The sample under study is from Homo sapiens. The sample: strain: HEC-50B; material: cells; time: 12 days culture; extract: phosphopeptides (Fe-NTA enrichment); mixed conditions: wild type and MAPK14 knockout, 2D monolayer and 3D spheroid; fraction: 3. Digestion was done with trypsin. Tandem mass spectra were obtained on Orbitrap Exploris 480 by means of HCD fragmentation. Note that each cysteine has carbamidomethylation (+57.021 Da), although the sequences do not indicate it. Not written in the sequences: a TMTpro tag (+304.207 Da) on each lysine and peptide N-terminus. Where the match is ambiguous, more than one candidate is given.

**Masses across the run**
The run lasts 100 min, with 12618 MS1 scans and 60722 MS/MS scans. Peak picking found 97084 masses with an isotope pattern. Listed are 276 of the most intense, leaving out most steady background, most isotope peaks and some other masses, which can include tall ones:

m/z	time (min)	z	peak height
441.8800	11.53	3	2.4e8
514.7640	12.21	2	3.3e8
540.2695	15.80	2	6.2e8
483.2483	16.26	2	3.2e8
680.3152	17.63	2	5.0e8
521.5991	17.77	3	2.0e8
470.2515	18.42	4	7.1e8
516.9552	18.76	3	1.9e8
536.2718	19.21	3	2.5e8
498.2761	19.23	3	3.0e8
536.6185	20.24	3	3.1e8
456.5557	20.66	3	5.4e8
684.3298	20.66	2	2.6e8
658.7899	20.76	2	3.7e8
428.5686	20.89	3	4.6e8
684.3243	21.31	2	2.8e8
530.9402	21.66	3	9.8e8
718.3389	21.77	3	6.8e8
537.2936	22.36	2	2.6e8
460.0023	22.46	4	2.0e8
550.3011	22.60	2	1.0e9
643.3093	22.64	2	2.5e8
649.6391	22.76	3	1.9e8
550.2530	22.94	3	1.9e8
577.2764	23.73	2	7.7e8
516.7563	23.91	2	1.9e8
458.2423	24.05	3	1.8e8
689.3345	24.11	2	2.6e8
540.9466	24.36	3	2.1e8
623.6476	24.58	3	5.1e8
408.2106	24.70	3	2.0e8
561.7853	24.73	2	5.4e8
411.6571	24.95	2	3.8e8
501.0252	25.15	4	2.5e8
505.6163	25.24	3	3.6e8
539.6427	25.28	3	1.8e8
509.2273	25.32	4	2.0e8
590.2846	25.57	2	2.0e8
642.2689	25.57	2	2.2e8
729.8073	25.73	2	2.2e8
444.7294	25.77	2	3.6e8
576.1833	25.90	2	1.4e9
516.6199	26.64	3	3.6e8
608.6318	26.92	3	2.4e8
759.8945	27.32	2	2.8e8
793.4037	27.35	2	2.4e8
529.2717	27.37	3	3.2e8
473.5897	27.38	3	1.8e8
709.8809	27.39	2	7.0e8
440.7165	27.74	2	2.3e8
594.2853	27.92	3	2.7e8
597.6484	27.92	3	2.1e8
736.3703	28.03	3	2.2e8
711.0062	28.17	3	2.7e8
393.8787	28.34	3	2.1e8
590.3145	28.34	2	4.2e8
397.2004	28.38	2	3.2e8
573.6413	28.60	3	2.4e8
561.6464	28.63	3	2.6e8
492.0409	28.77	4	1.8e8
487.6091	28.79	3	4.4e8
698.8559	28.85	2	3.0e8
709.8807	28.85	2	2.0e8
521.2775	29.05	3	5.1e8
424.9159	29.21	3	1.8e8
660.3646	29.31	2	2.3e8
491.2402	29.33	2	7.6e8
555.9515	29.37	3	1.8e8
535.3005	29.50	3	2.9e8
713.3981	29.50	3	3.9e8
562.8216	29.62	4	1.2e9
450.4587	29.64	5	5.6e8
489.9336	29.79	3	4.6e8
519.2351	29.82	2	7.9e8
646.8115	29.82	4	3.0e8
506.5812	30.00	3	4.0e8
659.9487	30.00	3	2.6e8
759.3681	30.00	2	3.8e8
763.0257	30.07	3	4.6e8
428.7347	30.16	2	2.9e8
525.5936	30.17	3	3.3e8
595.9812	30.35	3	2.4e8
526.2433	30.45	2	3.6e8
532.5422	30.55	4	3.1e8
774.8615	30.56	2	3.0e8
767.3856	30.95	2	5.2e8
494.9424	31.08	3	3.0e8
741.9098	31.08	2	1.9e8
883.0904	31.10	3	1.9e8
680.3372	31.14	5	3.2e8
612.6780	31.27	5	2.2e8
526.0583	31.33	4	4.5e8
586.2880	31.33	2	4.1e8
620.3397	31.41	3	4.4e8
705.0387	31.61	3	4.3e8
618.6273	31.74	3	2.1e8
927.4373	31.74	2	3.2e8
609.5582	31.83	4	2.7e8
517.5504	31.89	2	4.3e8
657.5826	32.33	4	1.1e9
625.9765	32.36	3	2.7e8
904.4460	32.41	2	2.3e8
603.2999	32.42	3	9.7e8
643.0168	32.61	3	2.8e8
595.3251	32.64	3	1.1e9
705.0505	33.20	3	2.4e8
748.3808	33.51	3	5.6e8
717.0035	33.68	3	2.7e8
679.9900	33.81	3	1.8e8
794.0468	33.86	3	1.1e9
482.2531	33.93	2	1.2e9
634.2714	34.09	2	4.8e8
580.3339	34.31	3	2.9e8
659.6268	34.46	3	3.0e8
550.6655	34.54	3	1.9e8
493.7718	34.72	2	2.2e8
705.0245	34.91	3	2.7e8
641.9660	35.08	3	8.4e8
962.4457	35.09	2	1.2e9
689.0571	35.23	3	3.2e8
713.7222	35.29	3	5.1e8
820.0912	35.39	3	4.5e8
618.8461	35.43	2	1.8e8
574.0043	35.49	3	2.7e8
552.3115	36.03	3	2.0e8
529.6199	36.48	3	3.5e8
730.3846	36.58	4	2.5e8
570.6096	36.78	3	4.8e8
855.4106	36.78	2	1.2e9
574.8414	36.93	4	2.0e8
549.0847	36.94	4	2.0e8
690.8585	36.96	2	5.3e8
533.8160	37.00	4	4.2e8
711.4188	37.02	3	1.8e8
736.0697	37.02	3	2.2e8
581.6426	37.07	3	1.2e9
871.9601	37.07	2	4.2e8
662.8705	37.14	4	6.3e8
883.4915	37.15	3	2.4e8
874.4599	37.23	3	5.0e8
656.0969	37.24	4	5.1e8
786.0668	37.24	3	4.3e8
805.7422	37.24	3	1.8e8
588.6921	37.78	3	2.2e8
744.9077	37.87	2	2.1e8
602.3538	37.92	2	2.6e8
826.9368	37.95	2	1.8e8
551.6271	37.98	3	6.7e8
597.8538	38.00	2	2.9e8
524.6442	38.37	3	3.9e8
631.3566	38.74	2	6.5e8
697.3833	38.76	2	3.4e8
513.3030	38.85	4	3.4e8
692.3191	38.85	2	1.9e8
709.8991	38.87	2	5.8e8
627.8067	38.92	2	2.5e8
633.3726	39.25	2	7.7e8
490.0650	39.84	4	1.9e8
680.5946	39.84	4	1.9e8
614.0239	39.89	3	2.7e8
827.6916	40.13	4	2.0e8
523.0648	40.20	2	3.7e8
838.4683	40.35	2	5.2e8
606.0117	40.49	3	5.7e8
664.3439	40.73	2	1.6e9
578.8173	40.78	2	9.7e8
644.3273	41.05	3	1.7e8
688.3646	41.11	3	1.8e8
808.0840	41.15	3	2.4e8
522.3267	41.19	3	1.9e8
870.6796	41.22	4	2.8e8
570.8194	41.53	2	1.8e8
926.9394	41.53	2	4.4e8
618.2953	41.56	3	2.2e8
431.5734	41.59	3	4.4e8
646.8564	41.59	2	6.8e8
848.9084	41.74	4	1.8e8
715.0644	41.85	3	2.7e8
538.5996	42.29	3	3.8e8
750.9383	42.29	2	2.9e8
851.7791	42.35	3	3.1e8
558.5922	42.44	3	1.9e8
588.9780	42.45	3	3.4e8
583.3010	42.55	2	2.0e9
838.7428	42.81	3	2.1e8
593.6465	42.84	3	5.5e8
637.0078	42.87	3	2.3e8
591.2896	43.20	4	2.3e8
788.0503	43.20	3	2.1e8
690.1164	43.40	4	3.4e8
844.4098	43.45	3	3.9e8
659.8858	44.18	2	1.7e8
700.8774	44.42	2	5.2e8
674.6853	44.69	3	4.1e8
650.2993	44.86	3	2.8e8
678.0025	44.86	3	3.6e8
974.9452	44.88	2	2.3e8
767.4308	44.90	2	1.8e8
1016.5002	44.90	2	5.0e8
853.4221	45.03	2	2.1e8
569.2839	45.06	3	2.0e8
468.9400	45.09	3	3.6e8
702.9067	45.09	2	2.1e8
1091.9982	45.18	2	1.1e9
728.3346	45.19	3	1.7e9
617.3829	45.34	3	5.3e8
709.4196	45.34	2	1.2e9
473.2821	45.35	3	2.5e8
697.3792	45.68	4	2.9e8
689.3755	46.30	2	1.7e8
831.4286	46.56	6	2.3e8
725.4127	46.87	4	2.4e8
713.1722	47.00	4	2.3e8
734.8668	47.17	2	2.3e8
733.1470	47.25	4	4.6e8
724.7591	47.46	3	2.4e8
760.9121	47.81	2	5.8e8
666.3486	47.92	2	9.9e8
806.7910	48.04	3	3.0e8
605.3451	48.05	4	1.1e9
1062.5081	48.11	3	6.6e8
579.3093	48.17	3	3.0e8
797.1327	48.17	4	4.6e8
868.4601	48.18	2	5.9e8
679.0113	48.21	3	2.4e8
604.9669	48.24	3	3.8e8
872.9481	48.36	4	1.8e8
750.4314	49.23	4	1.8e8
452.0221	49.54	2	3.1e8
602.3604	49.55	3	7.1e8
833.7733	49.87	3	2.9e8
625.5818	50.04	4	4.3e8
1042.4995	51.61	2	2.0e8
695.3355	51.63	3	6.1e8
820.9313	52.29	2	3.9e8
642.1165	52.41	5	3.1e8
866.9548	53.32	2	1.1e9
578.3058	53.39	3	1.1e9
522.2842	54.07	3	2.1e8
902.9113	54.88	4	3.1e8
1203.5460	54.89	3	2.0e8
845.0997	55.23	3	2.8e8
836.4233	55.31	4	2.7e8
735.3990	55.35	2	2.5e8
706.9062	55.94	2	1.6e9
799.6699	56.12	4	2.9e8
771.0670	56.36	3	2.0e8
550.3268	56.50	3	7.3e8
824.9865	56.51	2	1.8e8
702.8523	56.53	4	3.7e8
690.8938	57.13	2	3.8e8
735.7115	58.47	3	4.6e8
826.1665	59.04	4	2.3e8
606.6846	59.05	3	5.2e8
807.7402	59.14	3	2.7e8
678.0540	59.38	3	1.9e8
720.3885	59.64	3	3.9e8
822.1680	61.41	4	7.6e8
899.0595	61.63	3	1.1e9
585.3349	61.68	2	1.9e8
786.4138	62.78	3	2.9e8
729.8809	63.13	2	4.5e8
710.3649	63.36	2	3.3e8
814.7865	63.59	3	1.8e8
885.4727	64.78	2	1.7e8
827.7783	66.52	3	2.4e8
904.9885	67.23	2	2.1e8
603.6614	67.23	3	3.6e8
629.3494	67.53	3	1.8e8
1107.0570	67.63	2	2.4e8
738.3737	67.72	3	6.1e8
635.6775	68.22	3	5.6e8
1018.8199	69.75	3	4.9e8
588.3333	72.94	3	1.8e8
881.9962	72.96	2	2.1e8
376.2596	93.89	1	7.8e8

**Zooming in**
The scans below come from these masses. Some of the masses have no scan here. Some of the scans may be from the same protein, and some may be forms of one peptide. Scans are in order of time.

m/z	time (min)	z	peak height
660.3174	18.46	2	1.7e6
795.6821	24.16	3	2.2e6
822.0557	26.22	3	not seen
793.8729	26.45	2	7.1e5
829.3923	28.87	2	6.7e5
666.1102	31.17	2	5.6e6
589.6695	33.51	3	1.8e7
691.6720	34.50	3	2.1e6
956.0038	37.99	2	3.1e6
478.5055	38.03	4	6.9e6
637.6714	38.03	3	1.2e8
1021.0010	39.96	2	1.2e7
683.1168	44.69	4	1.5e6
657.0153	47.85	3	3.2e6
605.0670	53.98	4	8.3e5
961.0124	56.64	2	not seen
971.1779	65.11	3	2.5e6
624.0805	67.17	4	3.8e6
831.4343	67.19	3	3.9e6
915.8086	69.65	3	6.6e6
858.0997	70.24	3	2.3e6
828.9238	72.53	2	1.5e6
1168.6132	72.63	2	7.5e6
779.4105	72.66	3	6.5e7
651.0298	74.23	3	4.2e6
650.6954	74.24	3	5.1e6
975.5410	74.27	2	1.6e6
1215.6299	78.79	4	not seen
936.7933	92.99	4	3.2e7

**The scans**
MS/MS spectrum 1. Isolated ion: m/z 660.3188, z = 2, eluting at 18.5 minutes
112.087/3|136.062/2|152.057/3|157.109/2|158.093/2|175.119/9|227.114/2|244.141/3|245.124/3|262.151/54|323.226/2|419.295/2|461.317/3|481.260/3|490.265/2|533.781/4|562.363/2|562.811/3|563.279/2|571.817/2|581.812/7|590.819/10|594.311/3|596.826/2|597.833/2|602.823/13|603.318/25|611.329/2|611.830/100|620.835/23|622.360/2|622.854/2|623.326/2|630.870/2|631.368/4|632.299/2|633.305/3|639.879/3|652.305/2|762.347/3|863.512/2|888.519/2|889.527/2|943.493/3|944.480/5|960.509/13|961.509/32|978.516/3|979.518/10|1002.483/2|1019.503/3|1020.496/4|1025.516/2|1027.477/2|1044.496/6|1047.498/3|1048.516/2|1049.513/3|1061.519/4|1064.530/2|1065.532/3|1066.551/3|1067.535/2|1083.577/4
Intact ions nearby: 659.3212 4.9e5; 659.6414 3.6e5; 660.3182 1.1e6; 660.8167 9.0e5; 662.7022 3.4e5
What each peak is:
* 112.087 = immonium R-NH3
* 157.109 = y1-H2O
* 158.093 = y1-NH3
* 175.119 = y1
* 244.141 = y2-H2O
* 245.124 = y2-NH3
* 262.151 = y2
* 461.317 = b1
* 562.363 = a2
* 563.279 = y5
* 611.329 = prec-H3PO4++
* 632.299 = y6-H3PO4
* 960.509 = b6-H3PO4
Peptide candidates:
1. RES[Phospho]SVDSR (more likely than not)
From: Tight junction protein ZO-3 (TJP3, O95049), if the peptide is right

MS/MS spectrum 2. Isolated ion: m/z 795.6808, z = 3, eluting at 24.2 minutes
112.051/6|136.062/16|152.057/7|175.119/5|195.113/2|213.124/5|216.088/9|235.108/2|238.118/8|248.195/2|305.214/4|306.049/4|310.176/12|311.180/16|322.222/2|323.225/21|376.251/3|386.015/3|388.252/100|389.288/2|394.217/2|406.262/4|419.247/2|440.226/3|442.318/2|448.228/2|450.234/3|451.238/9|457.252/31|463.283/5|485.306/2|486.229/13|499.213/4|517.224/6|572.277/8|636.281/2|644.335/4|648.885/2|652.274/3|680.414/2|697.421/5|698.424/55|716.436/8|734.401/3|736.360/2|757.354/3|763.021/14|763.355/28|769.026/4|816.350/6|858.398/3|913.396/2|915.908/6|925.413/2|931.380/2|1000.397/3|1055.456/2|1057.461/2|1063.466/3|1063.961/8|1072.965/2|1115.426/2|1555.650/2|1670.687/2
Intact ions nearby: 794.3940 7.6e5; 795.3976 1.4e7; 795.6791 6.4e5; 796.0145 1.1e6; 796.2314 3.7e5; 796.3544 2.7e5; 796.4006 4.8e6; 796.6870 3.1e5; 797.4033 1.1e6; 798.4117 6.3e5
What each peak is:
* 175.119 = y1
* 305.214 = whole tag
* 376.251 = b1
* 440.226 = y4-NH3
* 457.252 = y4
* 463.283 = b2
* 572.277 = y5
* 644.335 = b10++
* 734.401 = b5
* 736.360 = b12-H3PO4++
* 763.021 = prec-H3PO4+++
* 763.355 = prec-H3PO4+++ 13C
* 816.350 = y7
* 858.398 = b14-H3PO4++
* 915.908 = b15-H3PO4++
* 931.380 = y8
* 1000.397 = y9-H3PO4
* 1115.426 = y10-H3PO4
Peptide candidates:
1. ASPSSPGRQDS[Phospho]DEDDGPQR (almost certain)
From: Tight junction protein ZO-3 (TJP3, O95049)

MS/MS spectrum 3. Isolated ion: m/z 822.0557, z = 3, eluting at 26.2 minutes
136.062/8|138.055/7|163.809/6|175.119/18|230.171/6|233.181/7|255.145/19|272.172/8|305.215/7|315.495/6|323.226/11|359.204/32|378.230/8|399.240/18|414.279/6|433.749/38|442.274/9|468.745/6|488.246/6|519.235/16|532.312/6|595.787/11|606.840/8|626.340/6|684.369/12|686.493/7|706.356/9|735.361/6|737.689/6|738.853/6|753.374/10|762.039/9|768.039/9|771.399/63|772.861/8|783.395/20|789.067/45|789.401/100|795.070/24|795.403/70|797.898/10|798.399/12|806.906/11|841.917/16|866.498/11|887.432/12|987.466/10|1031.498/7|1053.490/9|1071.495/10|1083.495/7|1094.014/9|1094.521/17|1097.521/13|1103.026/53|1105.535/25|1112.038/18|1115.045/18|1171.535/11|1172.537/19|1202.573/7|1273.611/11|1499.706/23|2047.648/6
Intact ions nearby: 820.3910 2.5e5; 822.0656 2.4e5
What each peak is:
* 175.119 = y1
* 255.145 = y2-NH3
* 272.172 = y2
* 305.215 = whole tag
* 359.204 = y3
* 399.240 = b4++
* 414.279 = a1
* 433.749 = b5-H3PO4++
* 442.274 = b1
* 488.246 = y4
* 595.787 = b7++
* 684.369 = y6
* 738.853 = b10++
* 771.399 = y7
* 789.067 = prec-H3PO4+++
* 789.401 = prec-H3PO4+++ 13C
* 797.898 = b12-H3PO4++
* 798.399 = b12-H3PO4++ 13C
* 866.498 = b5-H3PO4
* 987.466 = y9
* 1097.521 = y10-H2O
* 1202.573 = y11
* 1273.611 = y12
* 1499.706 = y14
Peptide candidates:
1. HAQRS[Phospho]PEASQTDSPVESPR selected as M+1 (almost certain)
From: Tight junction protein ZO-3 (TJP3, O95049)

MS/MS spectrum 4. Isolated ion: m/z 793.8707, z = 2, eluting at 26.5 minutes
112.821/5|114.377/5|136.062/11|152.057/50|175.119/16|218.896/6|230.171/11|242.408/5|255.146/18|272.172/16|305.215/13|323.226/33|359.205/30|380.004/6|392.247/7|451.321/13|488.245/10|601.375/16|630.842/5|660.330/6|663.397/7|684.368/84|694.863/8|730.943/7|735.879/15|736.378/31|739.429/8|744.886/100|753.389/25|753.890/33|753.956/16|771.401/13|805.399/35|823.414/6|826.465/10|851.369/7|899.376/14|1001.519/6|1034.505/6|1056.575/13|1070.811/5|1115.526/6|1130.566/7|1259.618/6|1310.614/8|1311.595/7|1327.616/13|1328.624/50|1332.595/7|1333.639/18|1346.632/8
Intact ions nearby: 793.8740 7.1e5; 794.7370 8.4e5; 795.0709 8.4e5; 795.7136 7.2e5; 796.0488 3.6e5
What each peak is:
* 175.119 = y1
* 255.146 = y2-NH3
* 272.172 = y2
* 305.215 = whole tag
* 359.205 = y3
* 392.247 = b1
* 488.245 = y4
* 684.368 = y6
* 736.378 = b4
* 744.886 = prec-H3PO4++
* 753.389 = y7-H3PO4
* 805.399 = b5-H3PO4
* 851.369 = y7
* 1001.519 = b7-H3PO4
* 1130.566 = b8-H3PO4
Peptide candidates:
1. SQTDS[Phospho]PVESPR (almost certain)
From: Tight junction protein ZO-3 (TJP3, O95049)

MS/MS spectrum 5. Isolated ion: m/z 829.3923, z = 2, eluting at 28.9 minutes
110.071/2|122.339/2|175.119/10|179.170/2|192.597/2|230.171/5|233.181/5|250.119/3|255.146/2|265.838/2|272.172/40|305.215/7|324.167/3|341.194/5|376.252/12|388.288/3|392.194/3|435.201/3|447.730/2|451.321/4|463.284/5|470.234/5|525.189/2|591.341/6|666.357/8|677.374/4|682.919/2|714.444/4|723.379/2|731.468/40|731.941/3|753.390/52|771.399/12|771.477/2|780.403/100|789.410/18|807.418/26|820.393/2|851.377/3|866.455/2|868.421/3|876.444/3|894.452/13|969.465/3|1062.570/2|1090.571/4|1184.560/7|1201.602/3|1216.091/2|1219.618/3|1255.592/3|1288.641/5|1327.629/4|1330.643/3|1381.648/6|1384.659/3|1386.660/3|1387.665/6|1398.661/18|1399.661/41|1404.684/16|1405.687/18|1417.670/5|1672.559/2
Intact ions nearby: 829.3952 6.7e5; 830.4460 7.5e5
Against scan 4, this peptide measures about 71.04 Da heavier. Recurring here: that scan's y1 and y2. Shifted by that mass: scan 4's b1 to 463.284 (b2 here), b4 to 807.418 (b5 here).
What each peak is:
* 175.119 = y1
* 255.146 = y2-NH3
* 272.172 = y2
* 305.215 = whole tag
* 341.194 = y3-H3PO4
* 376.252 = b1
* 463.284 = b2
* 470.234 = y4-H3PO4
* 591.341 = b3
* 666.357 = y6-H3PO4
* 753.390 = y7-H3PO4
* 780.403 = prec-H3PO4++
* 789.410 = b5-H2O
* 807.418 = b5
* 820.393 = prec-H2O++
* 866.455 = a6
* 868.421 = y8-H3PO4
* 876.444 = b6-H2O
* 894.452 = b6
* 969.465 = y9-H3PO4
* 1062.570 = a8
* 1090.571 = b8
* 1184.560 = y11-H3PO4
* 1201.602 = b9-H2O
* 1219.618 = b9
* 1288.641 = b10-H3PO4
Peptide candidates:
1. ASQTDSPVES[Phospho]PR (almost certain)
From: Tight junction protein ZO-3 (TJP3, O95049)

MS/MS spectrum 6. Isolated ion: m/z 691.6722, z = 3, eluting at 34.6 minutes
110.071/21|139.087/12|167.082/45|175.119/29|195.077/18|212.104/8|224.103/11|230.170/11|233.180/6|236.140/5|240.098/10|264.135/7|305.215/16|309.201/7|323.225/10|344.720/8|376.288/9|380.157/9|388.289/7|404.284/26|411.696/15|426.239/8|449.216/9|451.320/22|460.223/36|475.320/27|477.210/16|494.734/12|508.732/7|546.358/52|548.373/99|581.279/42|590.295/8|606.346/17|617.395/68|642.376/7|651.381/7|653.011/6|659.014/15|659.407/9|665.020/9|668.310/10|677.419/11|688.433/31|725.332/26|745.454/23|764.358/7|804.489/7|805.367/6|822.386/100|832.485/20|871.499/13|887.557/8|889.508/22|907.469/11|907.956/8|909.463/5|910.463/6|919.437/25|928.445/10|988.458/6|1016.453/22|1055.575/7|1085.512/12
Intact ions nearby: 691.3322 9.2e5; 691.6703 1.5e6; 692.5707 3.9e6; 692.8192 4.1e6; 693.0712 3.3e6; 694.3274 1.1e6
What each peak is:
* 110.071 = immonium H
* 175.119 = y1
* 305.215 = whole tag
* 376.288 = a1
* 404.284 = b1
* 411.696 = y8++
* 460.223 = y9++
* 475.320 = b2
* 494.734 = y10-H3PO4++
* 546.358 = b3
* 581.279 = y5
* 617.395 = b4
* 668.310 = y6
* 688.433 = b5
* 725.332 = y7
* 745.454 = b6
* 804.489 = a7
* 805.367 = y8-NH3
* 822.386 = y8
* 832.485 = b7
* 871.499 = b8-H2O
* 889.508 = b8
* 919.437 = y9
* 988.458 = y10-H3PO4
* 1055.575 = b10-H3PO4
* 1085.512 = y11-H3PO4
Peptide candidates:
1. VAAAAGSGPS[Phospho]PPGSPGHDR selected as M+1 (almost certain)
From: Phosphatidylinositol 4-kinase type 2-alpha (PI4K2A, Q9BTU6)

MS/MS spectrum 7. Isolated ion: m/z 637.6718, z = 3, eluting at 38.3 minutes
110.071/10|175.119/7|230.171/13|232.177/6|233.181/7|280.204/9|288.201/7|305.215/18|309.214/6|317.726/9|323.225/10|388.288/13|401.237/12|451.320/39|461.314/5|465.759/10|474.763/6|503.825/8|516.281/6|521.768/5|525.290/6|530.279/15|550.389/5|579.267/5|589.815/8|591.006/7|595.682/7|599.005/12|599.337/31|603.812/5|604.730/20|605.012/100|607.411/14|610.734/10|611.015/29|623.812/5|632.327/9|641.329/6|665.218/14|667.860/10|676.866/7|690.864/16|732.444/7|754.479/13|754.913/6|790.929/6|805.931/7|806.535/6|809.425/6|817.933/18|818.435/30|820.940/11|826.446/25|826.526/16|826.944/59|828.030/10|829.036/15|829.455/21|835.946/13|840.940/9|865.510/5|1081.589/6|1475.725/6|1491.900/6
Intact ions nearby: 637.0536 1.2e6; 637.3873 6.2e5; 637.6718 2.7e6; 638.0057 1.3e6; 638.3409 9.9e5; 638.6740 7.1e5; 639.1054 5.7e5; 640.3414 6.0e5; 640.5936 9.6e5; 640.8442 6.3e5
What each peak is:
* 305.215 = whole tag
* 309.214 = b2++
* 401.237 = b4-H3PO4++
* 451.320 = y1
* 461.314 = b1
* 465.759 = b5-H3PO4++
* 530.279 = b6-H3PO4++
* 550.389 = y2
* 579.267 = b6++
* 603.812 = b7-H3PO4++
* 605.012 = prec-H3PO4+++
* 607.411 = y3
* 632.327 = b8-H3PO4++
* 676.866 = y9-H3PO4++
* 732.444 = b3
* 754.479 = y4
* 865.510 = y5-H2O
* 1081.589 = y7-H3PO4
Peptide candidates:
1. RRDS[Phospho]EEFGVK (almost certain)
From: Tight junction protein ZO-3 (TJP3, O95049)

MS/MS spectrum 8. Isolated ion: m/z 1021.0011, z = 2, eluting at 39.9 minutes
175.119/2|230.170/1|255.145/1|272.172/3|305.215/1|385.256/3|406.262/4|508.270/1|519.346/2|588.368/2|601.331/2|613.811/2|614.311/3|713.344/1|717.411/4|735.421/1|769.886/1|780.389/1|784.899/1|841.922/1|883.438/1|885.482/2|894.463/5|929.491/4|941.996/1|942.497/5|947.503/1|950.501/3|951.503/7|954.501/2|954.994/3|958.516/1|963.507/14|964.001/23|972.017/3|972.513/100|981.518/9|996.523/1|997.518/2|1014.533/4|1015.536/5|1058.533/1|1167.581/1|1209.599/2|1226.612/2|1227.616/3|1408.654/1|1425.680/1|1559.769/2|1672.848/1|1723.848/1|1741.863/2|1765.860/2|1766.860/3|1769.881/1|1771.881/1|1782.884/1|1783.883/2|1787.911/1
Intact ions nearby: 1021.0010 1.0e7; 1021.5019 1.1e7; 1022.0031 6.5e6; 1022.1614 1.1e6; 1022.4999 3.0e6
What each peak is:
* 175.119 = y1
* 255.145 = y2-NH3
* 272.172 = y2
* 305.215 = whole tag
* 385.256 = y3
* 406.262 = b1
* 519.346 = b2
* 588.368 = b3-H3PO4
* 601.331 = y5
* 613.811 = y10++
* 717.411 = b4-H3PO4
* 929.491 = b6-H3PO4
* 972.017 = prec-H3PO4++
* 996.523 = y8-H2O
* 1014.533 = y8
* 1015.536 = y8 13C
* 1058.533 = b7-H3PO4
* 1226.612 = y10
Peptide candidates:
1. TIS[Phospho]EPDEQRSELPR (almost certain)
From: Tight junction protein ZO-3 (TJP3, O95049)

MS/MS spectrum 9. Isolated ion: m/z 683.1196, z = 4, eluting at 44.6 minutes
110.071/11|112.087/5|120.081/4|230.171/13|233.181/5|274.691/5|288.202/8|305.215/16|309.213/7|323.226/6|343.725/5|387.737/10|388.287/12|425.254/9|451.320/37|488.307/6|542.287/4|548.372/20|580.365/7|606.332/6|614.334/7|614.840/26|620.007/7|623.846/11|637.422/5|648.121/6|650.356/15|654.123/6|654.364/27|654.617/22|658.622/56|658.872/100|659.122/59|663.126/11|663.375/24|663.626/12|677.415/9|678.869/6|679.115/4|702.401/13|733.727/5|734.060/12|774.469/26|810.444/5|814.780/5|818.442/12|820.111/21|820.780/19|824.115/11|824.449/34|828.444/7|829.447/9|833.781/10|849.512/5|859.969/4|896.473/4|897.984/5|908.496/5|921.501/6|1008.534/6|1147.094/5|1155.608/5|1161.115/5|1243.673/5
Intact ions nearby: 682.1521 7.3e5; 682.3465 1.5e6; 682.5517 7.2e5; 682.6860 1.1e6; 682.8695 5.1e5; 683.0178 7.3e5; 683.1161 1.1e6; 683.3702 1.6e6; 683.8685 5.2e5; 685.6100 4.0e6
What each peak is:
* 112.087 = immonium R-NH3
* 305.215 = whole tag
* 309.213 = b2++
* 343.725 = b3-H3PO4++
* 387.737 = y4++
* 451.320 = y1
* 542.287 = b6++
* 580.365 = y2
* 614.840 = b8-H3PO4++
* 658.622 = prec-H3PO4++++
* 658.872 = prec-H3PO4++++ 13C
* 659.122 = prec-H3PO4++++ 13C2
* 677.415 = y3
* 678.869 = prec-NH3++++
* 679.115 = prec-NH3++++ 13C
* 702.401 = y9++
* 774.469 = y4
Peptide candidates:
1. RRS[Phospho]LGEQDQMTLRPPEK (almost certain)
From: Nestin (NES, P48681)

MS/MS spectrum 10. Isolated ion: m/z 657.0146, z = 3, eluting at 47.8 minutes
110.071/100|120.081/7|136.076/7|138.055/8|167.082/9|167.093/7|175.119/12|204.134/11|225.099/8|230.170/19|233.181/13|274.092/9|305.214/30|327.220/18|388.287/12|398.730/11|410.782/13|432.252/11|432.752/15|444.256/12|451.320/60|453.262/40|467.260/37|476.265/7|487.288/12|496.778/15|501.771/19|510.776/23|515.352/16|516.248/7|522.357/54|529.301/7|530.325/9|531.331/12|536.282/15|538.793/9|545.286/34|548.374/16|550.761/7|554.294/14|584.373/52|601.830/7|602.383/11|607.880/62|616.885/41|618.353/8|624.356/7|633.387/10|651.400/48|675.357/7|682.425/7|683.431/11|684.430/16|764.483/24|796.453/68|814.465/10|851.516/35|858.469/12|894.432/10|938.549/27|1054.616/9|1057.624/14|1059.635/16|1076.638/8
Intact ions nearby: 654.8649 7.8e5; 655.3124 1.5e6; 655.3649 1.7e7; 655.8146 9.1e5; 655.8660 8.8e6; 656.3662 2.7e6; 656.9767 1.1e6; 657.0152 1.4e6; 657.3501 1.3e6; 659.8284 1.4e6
What each peak is:
* 110.071 = immonium H
* 225.099 = internal HS
* 305.214 = whole tag
* 451.320 = y1
* 467.260 = b6-H3PO4++
* 510.776 = b7-H3PO4++
* 515.352 = b2
* 516.248 = b6++
* 522.357 = y2
* 529.301 = y7-H2O++
* 550.761 = b7-H2O++
* 554.294 = b8-H3PO4++
* 584.373 = b3-H3PO4
* 624.356 = prec-H3PO4+++
* 633.387 = y3-H2O
* 651.400 = y3
* 675.357 = b10-H3PO4++
* 764.483 = y4
* 796.453 = b5-H3PO4
* 851.516 = y5
* 894.432 = b5
* 938.549 = y6
Peptide candidates:
1. PLS[Phospho]PDHSSLEAK (almost certain)
From: Nestin (NES, P48681)

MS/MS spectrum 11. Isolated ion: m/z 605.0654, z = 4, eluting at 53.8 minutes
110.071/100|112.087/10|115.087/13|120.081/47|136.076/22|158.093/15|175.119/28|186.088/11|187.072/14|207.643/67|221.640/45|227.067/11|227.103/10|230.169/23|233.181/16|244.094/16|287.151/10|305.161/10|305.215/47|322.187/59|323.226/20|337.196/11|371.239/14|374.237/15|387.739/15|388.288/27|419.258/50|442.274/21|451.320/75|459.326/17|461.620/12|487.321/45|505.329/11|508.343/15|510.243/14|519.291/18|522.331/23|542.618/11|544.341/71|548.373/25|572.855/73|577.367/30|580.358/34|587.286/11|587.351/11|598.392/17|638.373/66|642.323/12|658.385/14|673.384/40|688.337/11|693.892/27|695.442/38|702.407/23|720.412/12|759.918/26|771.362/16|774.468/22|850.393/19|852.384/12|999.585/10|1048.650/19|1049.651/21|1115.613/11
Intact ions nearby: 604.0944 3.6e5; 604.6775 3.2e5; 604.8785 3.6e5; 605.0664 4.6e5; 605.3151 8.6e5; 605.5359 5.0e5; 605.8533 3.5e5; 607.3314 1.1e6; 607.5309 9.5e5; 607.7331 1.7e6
Against scan 9, the neutral mass is about 312.22 Da lighter. Recurring here: scan 9's y1, y2, y4, y4++ and y9++.
What each peak is:
* 112.087 = immonium R-NH3
* 305.215 = whole tag
* 371.239 = internal TLR
* 387.739 = y4++
* 451.320 = y1
* 487.321 = b2-H3PO4
* 522.331 = y6++
* 544.341 = b3-H3PO4
* 572.855 = y7++
* 580.358 = y2
* 638.373 = y8++
* 642.323 = b3
* 673.384 = b4-H3PO4
* 693.892 = y9-NH3++
* 702.407 = y9++
* 759.918 = y10++
* 771.362 = b4
* 774.468 = y4
Peptide candidates:
1. S[Phospho]LGEQDQMTLRPPEK (almost certain)
From: Nestin (NES, P48681)

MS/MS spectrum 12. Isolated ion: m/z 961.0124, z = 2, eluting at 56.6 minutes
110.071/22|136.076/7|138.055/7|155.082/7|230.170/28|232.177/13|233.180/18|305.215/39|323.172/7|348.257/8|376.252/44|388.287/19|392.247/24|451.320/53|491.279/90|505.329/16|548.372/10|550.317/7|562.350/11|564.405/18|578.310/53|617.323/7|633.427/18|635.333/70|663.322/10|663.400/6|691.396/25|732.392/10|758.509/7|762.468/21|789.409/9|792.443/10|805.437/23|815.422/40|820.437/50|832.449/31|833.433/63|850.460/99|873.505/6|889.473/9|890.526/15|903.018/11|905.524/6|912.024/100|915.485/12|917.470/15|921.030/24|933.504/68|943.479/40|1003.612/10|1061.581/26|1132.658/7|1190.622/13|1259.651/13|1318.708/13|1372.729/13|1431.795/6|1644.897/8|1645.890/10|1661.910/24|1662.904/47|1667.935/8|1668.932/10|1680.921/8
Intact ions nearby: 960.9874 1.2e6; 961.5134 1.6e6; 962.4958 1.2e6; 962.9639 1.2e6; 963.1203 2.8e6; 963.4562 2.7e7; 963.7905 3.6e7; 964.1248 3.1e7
What each peak is:
* 305.215 = whole tag
* 392.247 = b1
* 451.320 = y1
* 505.329 = b2
* 562.350 = b3
* 564.405 = y2
* 633.427 = y3-H3PO4
* 663.400 = a4
* 691.396 = b4
* 762.468 = y4-H3PO4
* 792.443 = a5
* 820.437 = b5
* 890.526 = y5-H3PO4
* 912.024 = prec-H3PO4++
* 1003.612 = y6-H3PO4
* 1061.581 = b7
* 1132.658 = y7-H3PO4
* 1190.622 = b8
* 1259.651 = b9-H3PO4
* 1318.708 = y9-H3PO4
* 1372.729 = b10-H3PO4
* 1431.795 = y10-H3PO4
Peptide candidates:
1. SLGEEIQES[Phospho]LK (almost certain)
From: Nestin (NES, P48681)

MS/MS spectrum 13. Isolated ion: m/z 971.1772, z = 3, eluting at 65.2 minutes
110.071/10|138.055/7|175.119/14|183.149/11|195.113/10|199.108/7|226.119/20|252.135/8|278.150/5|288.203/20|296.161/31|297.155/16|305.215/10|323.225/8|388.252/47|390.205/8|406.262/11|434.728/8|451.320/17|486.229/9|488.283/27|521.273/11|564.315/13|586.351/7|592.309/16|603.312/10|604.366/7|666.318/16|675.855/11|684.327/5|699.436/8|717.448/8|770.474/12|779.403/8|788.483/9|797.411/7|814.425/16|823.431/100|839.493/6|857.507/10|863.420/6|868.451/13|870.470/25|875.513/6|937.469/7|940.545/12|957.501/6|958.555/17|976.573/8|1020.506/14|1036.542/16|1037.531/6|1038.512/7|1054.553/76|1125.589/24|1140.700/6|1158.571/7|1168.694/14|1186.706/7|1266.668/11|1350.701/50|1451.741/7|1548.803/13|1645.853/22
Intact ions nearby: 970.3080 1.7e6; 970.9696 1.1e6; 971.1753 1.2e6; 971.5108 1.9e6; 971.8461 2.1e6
What each peak is:
* 175.119 = y1
* 195.113 = internal PP
* 199.108 = internal PT
* 226.119 = internal PQ
* 278.150 = internal PPT-H2O
* 288.203 = y2
* 296.161 = internal PPT
* 297.155 = internal PQA
* 305.215 = whole tag
* 486.229 = b1
* 488.283 = y4
* 521.273 = internal PPTPQ
* 586.351 = b3-H3PO4
* 592.309 = internal PPTPQA
* 603.312 = y5
* 666.318 = b3-H2O
* 675.855 = y13++
* 684.327 = b3
* 699.436 = b4-H3PO4
* 770.474 = b5-H3PO4
* 779.403 = b4-H2O
* 797.411 = b4
* 814.425 = y16-H2O++
* 823.431 = y16++
* 857.507 = b6-H3PO4
* 868.451 = b5
* 870.470 = y8
* 937.469 = b6-H2O
* 957.501 = y9
* 958.555 = b7-H3PO4
* 1036.542 = y10-H2O
* 1037.531 = y10-NH3
* 1038.512 = b7-H2O
* 1054.553 = y10
* 1125.589 = y11
* 1168.694 = b9-H3PO4
* 1266.668 = b9
* 1350.701 = y13
* 1451.741 = y14
* 1548.803 = y15
* 1645.853 = y16
Peptide candidates:
1. T[Phospho]PTLASTPIPPTPQAPSPAVDAEIR (almost certain)
From: Nestin (NES, P48681)

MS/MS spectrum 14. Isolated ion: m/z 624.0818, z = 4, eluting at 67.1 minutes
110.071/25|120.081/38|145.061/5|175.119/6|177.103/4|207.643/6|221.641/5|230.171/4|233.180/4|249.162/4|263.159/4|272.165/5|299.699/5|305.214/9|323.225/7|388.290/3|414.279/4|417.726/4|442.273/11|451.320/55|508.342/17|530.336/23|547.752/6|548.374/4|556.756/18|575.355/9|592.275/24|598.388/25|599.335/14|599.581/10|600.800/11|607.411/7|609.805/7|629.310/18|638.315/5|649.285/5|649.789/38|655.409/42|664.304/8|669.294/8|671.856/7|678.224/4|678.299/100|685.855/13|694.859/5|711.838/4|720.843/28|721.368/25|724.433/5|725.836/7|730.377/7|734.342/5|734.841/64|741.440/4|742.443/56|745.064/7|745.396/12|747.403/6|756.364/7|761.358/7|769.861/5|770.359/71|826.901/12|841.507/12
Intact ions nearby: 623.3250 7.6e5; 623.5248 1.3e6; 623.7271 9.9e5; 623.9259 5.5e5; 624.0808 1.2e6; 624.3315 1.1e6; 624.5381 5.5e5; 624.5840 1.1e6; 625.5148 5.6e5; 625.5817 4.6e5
What each peak is:
* 120.081 = immonium F
* 145.061 = internal GS
* 299.699 = y2++
* 305.214 = whole tag
* 451.320 = y1
* 530.336 = b2-H3PO4
* 547.752 = b8-H2O++
* 556.756 = b8++
* 592.275 = b9++
* 598.388 = y2
* 599.581 = prec-H3PO4++++
* 600.800 = b10-H3PO4++
* 629.310 = b11-H3PO4++
* 649.789 = b10++
* 655.409 = y3
* 669.294 = b11-H2O++
* 678.299 = b11++
* 685.855 = b12-H3PO4++
* 721.368 = b13-H3PO4++
* 724.433 = y4-H2O
* 725.836 = b12-H2O++
* 734.841 = b12++
* 742.443 = y4
* 761.358 = b13-H2O++
* 770.359 = b13++
* 826.901 = b14++
* 841.507 = y5
Peptide candidates:
1. RS[Phospho]PGGGSEAN[Deamidated]GLALVSGFK (highly likely)
From: Tight junction protein ZO-3 (TJP3, O95049)

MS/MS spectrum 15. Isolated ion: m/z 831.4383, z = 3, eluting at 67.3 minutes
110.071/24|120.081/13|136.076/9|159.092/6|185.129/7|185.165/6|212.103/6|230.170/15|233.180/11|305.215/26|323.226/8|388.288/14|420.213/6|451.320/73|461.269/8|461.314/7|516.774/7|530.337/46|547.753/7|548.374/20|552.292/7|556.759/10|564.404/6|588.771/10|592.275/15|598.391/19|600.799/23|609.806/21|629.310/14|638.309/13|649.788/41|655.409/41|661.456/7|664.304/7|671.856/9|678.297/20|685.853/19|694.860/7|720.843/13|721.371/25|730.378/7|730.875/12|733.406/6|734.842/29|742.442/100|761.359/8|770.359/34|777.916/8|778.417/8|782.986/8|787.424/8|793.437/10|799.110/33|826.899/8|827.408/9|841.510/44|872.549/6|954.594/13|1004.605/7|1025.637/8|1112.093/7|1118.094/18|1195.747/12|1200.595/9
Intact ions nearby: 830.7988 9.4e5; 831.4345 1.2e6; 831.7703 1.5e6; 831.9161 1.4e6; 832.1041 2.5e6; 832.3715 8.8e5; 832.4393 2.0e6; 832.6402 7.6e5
Compared with scan 14, the neutral mass is about 1.01 Da lighter. Shared peaks include scan 14's b8++, b9++, y1, y2, y3, y4 and y5.
What each peak is:
* 120.081 = immonium F
* 212.103 = internal PGG
* 305.215 = whole tag
* 420.213 = b5++
* 451.320 = y1
* 461.314 = b1
* 530.337 = b2-H3PO4
* 547.753 = b8-H2O++
* 556.759 = b8++
* 592.275 = b9++
* 598.391 = y2
* 655.409 = y3
* 742.442 = y4
* 761.359 = b13-NH3++
* 841.510 = y5
* 954.594 = y6
* 1025.637 = y7
* 1195.747 = y9
Peptide candidates:
1. RS[Phospho]PGGGSEANGLALVSGFK (more likely than not)
2. RSPGGGS[Phospho]EANGLALVSGFK (less likely)
The doubt is over which residue is modified.
From: Tight junction protein ZO-3 (TJP3, O95049)

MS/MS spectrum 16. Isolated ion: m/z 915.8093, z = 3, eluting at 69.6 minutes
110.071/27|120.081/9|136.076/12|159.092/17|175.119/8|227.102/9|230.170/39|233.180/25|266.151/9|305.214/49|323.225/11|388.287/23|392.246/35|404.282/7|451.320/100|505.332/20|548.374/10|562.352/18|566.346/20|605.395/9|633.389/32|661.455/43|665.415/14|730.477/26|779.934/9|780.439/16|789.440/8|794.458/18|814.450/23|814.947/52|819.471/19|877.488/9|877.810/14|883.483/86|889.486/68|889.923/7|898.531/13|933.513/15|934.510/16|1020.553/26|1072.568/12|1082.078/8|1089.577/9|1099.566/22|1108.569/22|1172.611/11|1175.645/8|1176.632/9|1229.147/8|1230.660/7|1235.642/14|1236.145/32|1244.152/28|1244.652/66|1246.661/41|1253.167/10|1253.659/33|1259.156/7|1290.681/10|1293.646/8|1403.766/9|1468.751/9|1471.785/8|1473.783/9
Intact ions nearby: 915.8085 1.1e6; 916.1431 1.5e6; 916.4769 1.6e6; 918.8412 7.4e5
What each peak is:
* 159.092 = immonium W
* 305.214 = whole tag
* 392.246 = b1
* 451.320 = y1
* 505.332 = b2
* 562.352 = b3
* 566.346 = y2
* 605.395 = a4
* 633.389 = b4
* 665.415 = y3
* 779.934 = b11++
* 780.439 = b11++ 13C
* 794.458 = y4
* 814.450 = b12-H3PO4++
* 819.471 = b5
* 933.513 = b6
* 934.510 = b6 13C
* 1020.553 = y6
* 1089.577 = y7-H3PO4
* 1175.645 = b8
Peptide candidates:
1. SLGAWNLENLRS[Phospho]PEEVDK (almost certain)
From: Nestin (NES, P48681)

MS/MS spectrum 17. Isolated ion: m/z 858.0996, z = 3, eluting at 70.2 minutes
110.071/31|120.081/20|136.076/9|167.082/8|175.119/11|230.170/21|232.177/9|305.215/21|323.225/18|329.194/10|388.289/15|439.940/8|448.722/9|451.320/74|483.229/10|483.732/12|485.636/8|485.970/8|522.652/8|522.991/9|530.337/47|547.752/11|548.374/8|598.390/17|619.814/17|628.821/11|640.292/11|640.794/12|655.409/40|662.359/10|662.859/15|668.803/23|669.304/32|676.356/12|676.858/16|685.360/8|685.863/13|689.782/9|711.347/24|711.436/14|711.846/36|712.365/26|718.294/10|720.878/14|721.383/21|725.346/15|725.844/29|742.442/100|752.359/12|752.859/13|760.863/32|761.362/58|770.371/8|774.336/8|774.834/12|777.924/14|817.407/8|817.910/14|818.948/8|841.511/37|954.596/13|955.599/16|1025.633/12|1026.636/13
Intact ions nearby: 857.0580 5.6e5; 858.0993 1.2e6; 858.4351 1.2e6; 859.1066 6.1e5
Against scan 14, the neutral mass is about 78.98 Da heavier. The peaks in common include scan 14's y1, y2, y3, y4 and y5. Shifted by that mass, divided by the ion's charge: scan 14's b12++ to 774.336.
What each peak is:
* 120.081 = immonium F
* 305.215 = whole tag
* 448.722 = b6++
* 451.320 = y1
* 483.229 = b7-H3PO4++
* 530.337 = b2-H3PO4
* 547.752 = b8-H3PO4++
* 598.390 = y2
* 640.292 = b10-H3PO4++
* 640.794 = b10-H3PO4++ 13C
* 655.409 = y3
* 668.803 = b11-H3PO4++
* 669.304 = b11-H3PO4++ 13C
* 725.346 = b12-H3PO4++
* 742.442 = y4
* 760.863 = b13-H3PO4++
* 761.362 = b13-H3PO4++ 13C
* 774.336 = b12++
* 774.834 = b12++ 13C
* 817.407 = b14-H3PO4++
* 817.910 = b14-H3PO4++ 13C
* 841.511 = y5
* 954.596 = y6
* 1025.633 = y7
* 1026.636 = y7 13C
Peptide candidates:
1. RS[Phospho]PGGGS[Phospho]EANGLALVSGFK (almost certain)
From: Tight junction protein ZO-3 (TJP3, O95049)

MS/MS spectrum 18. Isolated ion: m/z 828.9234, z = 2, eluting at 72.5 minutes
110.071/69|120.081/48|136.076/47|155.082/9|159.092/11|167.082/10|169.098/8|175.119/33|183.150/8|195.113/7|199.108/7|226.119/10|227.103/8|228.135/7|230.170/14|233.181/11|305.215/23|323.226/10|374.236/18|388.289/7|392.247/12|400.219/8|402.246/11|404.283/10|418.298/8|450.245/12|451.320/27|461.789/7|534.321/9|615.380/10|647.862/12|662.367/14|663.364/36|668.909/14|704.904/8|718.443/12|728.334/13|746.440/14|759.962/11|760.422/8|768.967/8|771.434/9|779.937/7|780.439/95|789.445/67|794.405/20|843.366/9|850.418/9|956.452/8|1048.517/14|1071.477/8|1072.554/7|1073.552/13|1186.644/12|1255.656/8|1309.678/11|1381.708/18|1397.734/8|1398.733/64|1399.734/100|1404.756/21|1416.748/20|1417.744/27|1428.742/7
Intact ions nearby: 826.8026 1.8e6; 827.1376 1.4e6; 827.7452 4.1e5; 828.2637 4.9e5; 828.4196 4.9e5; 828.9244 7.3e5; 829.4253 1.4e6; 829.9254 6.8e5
What each peak is:
* 159.092 = immonium W
* 175.119 = y1
* 305.215 = whole tag
* 402.246 = y3
* 615.380 = b4-H3PO4
* 779.937 = prec-H3PO4++
* 1072.554 = y9
Peptide candidates:
1. S[Phospho]LGAWNLENLR (about even)
From: Nestin (NES, P48681), if the peptide is right

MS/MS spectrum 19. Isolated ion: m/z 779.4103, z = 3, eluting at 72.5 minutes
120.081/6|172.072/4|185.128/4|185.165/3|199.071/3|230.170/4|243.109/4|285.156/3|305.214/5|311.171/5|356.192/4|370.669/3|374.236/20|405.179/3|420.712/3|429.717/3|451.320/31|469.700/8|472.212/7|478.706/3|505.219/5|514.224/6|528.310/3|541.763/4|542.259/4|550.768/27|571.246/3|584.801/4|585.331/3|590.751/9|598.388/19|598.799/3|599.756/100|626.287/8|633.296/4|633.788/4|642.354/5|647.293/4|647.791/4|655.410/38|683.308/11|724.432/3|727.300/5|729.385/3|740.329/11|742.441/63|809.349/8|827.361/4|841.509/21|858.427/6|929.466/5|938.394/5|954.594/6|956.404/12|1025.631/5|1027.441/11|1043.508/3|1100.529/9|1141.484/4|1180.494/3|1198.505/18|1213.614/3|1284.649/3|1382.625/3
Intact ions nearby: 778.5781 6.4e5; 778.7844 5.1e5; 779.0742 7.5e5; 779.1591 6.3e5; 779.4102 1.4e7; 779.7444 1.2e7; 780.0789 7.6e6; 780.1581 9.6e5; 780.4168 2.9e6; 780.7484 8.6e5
Relative to scan 17, this peptide measures about 236.07 Da lighter. Shared peaks include that scan's y1, y2, y3, y4, y5, y6 and y7.
What each peak is:
* 120.081 = immonium F
* 172.072 = internal NG
* 185.128 = internal LA
* 243.109 = internal ANG
* 285.156 = internal NGL
* 305.214 = whole tag
* 356.192 = internal ANGL
* 451.320 = y1
* 472.212 = b1
* 528.310 = b3-H3PO4
* 585.331 = b4-H3PO4
* 598.388 = y2
* 626.287 = b3
* 642.354 = b5-H3PO4
* 655.410 = y3
* 683.308 = b4
* 724.432 = y4-H2O
* 729.385 = b6-H3PO4
* 740.329 = b5
* 742.441 = y4
* 809.349 = b6-H2O
* 827.361 = b6
* 841.509 = y5
* 858.427 = b7-H3PO4
* 929.466 = b8-H3PO4
* 938.394 = b7-H2O
* 954.594 = y6
* 956.404 = b7
* 1025.631 = y7
* 1027.441 = b8
* 1043.508 = b9-H3PO4
* 1100.529 = b10-H3PO4
* 1141.484 = b9
* 1180.494 = b10-H2O
* 1198.505 = b10
* 1213.614 = b11-H3PO4
* 1284.649 = b12-H3PO4
* 1382.625 = b12
Peptide candidates:
1. S[Phospho]PGGGSEANGLALVSGFK (almost certain)
From: Tight junction protein ZO-3 (TJP3, O95049)

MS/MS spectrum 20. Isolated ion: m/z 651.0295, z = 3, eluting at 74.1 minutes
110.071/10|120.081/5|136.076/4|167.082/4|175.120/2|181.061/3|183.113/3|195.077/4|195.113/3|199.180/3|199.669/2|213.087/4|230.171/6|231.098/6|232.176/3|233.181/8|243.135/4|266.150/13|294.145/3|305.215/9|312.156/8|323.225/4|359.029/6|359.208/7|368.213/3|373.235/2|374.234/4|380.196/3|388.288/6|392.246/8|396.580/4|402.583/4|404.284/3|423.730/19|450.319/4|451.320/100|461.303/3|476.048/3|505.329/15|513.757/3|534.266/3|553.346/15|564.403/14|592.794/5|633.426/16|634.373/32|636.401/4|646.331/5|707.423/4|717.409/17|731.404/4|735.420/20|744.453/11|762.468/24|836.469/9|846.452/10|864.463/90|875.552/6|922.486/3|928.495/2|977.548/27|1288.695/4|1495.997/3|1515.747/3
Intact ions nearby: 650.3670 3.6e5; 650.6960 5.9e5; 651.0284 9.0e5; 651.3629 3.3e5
What each peak is:
* 213.087 = internal ET-H2O
* 231.098 = internal ET
* 243.135 = internal LE
* 305.215 = whole tag
* 392.246 = b1
* 451.320 = y1
* 505.329 = b2
* 564.403 = y2
* 633.426 = y3-H3PO4
* 634.373 = b3
* 707.423 = a4
* 717.409 = b4-H2O
* 731.404 = y3
* 735.420 = b4
* 762.468 = y4-H3PO4
* 836.469 = a5
* 846.452 = b5-H2O
* 864.463 = b5
* 875.552 = y5-H3PO4
* 977.548 = b6
* 1288.695 = b9-H3PO4
Peptide candidates:
1. SLETEILES[Phospho]LK selected as M+1 (almost certain)
From: Nestin (NES, P48681)

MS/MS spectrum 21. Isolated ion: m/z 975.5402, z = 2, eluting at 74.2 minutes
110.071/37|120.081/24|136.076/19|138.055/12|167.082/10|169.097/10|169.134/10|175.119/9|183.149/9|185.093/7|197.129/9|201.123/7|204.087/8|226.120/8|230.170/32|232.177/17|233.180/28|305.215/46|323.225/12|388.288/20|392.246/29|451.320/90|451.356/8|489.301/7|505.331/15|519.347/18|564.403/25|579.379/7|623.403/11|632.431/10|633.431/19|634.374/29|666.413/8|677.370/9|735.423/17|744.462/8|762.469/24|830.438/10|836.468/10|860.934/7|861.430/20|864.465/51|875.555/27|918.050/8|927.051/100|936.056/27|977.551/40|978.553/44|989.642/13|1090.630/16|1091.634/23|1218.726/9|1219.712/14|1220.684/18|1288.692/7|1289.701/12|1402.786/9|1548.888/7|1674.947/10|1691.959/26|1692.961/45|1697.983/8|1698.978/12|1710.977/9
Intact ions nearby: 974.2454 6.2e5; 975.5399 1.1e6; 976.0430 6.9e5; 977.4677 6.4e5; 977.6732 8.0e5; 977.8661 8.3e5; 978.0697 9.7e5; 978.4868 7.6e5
What each peak is:
* 305.215 = whole tag
* 392.246 = b1
* 451.320 = y1
* 505.331 = b2
* 564.403 = y2
* 633.431 = y3-H3PO4
* 634.374 = b3
* 735.423 = b4
* 762.469 = y4-H3PO4
* 836.468 = a5
* 864.465 = b5
* 875.555 = y5-H3PO4
* 977.551 = b6
* 978.553 = b6 13C
* 1090.630 = b7
* 1218.726 = y8-H3PO4
* 1288.692 = b9-H3PO4
Peptide candidates:
1. SLETEILES[Phospho]LK (almost certain)
From: Nestin (NES, P48681)

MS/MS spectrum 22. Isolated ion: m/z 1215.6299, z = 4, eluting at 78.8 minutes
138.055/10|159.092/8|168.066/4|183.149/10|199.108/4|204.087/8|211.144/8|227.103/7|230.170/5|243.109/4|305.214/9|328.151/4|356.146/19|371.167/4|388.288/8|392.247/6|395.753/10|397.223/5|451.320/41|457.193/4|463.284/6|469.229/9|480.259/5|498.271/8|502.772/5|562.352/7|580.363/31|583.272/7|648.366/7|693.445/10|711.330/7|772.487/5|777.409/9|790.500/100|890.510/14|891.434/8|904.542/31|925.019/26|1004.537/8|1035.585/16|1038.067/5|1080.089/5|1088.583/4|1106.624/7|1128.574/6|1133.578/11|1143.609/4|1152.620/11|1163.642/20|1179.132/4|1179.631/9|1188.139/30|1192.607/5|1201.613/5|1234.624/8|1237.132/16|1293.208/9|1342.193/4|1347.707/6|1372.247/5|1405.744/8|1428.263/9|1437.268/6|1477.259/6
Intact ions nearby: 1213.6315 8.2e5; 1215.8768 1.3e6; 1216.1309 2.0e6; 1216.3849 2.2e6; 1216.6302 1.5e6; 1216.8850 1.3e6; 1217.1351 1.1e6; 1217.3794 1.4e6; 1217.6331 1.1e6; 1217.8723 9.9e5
What each peak is:
* 159.092 = immonium W
* 183.149 = internal PL-CO
* 199.108 = internal TP
* 211.144 = internal PL
* 227.103 = internal PE
* 243.109 = internal NQ
* 305.214 = whole tag
* 328.151 = internal PET
* 356.146 = internal PEE
* 371.167 = internal NQGA
* 392.247 = b1
* 395.753 = y4++
* 451.320 = y1
* 457.193 = internal TPEE
* 463.284 = b2
* 469.229 = internal PEEI
* 562.352 = y2-H2O
* 580.363 = y2
* 583.272 = internal PEEIN
* 648.366 = b4
* 693.445 = y3
* 711.330 = internal PEEINQ
* 772.487 = y4-H2O
* 777.409 = b5
* 790.500 = y4
* 890.510 = b11++
* 904.542 = y5
* 925.019 = b12-H3PO4++
* 1004.537 = b7
* 1035.585 = y6
* 1038.067 = b14-H3PO4++
* 1088.583 = b15-H3PO4++
* 1106.624 = y7
* 1128.574 = b15-H2O++
* 1133.578 = b8
* 1152.620 = b16-H3PO4++
* 1163.642 = y8
* 1188.139 = b17-H3PO4++
* 1192.607 = b16-H2O++
* 1201.613 = b16++
* 1234.624 = b9
* 1237.132 = b17++
* 1293.208 = b19-H3PO4++
* 1342.193 = b19++
* 1347.707 = b10
* 1405.744 = y10
Peptide candidates:
1. SAGQENLETLKS[Phospho]PETQAPLW[Oxidation]TPEEINQGAMNPLEK (highly likely)
From: Nestin (NES, P48681)

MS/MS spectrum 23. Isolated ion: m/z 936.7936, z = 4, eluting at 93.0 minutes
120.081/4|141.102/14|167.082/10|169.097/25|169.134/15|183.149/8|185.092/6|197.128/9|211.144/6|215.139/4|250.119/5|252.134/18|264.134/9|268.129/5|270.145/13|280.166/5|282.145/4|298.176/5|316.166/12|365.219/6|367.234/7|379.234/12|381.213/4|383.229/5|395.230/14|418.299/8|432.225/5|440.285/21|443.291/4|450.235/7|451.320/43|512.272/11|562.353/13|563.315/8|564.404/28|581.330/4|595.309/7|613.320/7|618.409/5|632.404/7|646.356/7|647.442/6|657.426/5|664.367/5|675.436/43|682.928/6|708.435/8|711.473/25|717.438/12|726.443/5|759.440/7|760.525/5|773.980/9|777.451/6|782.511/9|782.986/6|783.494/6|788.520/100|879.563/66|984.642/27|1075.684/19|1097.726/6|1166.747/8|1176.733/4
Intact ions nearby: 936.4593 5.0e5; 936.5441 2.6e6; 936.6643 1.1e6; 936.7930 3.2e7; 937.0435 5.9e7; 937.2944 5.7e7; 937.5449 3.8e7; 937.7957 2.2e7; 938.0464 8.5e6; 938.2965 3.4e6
What each peak is:
* 120.081 = immonium F
* 141.102 = internal PA-CO
* 167.082 = internal PS-H2O
* 169.097 = internal PA
* 169.134 = internal PV-CO
* 183.149 = internal LP-CO
* 185.092 = internal PS
* 197.128 = internal PV
* 211.144 = internal LP
* 215.139 = internal TL
* 252.134 = internal PAT-H2O
* 264.134 = internal PSP-H2O
* 270.145 = internal PAT
* 280.166 = internal SLP-H2O
* 282.145 = internal PSP
* 298.176 = internal SLP
* 316.166 = internal PAF
* 365.219 = internal PVPA
* 379.234 = internal PLPA
* 383.229 = internal LPAT
* 395.230 = internal LPSP
* 418.299 = b1
* 440.285 = y5++
* 451.320 = y1
* 512.272 = internal PATLE
* 562.353 = b3
* 563.315 = internal PSPLPA
* 564.404 = y2
* 613.320 = internal PATLET
* 647.442 = a4
* 657.426 = b4-H2O
* 675.436 = b4
* 711.473 = y3
* 760.525 = a5
* 782.511 = y4
* 788.520 = b5
* 879.563 = y5
* 984.642 = b7
* 1075.684 = y7
* 1097.726 = b8
* 1166.747 = b9-H3PO4
* 1176.733 = y8
Peptide candidates:
1. LGSLLPVLS[Phospho]PTSLPSPLPATLETPVPAFLK (highly likely)
From: Nestin (NES, P48681)

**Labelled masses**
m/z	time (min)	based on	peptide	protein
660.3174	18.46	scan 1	RES[Phospho]SVDSR (uncertain)	TJP3, if the peptide is right
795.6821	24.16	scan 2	ASPSSPGRQDS[Phospho]DEDDGPQR	TJP3
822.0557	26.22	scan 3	HAQRS[Phospho]PEASQTDSPVESPR selected as M+1	TJP3
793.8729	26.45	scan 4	SQTDS[Phospho]PVESPR	TJP3
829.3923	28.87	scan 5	ASQTDSPVES[Phospho]PR	TJP3
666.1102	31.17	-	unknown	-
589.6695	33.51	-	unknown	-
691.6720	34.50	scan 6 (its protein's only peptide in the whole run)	VAAAAGSGPS[Phospho]PPGSPGHDR selected as M+1	PI4K2A (rests on one peptide)
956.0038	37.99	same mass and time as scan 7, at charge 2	RRDS[Phospho]EEFGVK	TJP3
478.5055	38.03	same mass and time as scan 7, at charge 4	RRDS[Phospho]EEFGVK	TJP3
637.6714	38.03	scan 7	RRDS[Phospho]EEFGVK	TJP3
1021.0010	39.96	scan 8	TIS[Phospho]EPDEQRSELPR	TJP3
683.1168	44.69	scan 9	RRS[Phospho]LGEQDQMTLRPPEK	NES
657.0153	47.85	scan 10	PLS[Phospho]PDHSSLEAK	NES
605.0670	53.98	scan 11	S[Phospho]LGEQDQMTLRPPEK	NES
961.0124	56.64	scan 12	SLGEEIQES[Phospho]LK	NES
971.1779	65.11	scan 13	T[Phospho]PTLASTPIPPTPQAPSPAVDAEIR	NES
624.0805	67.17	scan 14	RS[Phospho]PGGGSEAN[Deamidated]GLALVSGFK	TJP3
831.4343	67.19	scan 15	RS[Phospho]PGGGSEANGLALVSGFK (site uncertain)	TJP3
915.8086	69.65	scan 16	SLGAWNLENLRS[Phospho]PEEVDK	NES
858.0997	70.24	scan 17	RS[Phospho]PGGGS[Phospho]EANGLALVSGFK	TJP3
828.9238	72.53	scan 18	S[Phospho]LGAWNLENLR (uncertain)	NES, if the peptide is right
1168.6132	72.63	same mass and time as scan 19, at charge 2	S[Phospho]PGGGSEANGLALVSGFK	TJP3
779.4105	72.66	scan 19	S[Phospho]PGGGSEANGLALVSGFK	TJP3
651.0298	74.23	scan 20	SLETEILES[Phospho]LK selected as M+1	NES
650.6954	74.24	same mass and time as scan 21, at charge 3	SLETEILES[Phospho]LK	NES
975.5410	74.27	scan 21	SLETEILES[Phospho]LK	NES
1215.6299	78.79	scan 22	SAGQENLETLKS[Phospho]PETQAPLW[Oxidation]TPEEINQGAMNPLEK	NES
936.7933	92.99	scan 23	LGSLLPVLS[Phospho]PTSLPSPLPATLETPVPAFLK	NES

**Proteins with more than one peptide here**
- Scans 2, 3, 4, 5, 7, 8, 14, 15, 17 and 19: 8 peptides of Tight junction protein ZO-3 (TJP3, O95049). These scans cover residues 102-120, 163-181, 200-209, 315-333 and 344-357 of its 919 residues. Scan 1 may belong here too.
- Scans 9, 10, 11, 12, 13, 16, 20, 21, 22 and 23: 9 peptides of Nestin (NES, P48681). These scans cover residues 344-373, 382-406, 469-480, 548-558, 766-782, 820-865 and 894-911 of its 1621 residues. Scan 18 may belong here too.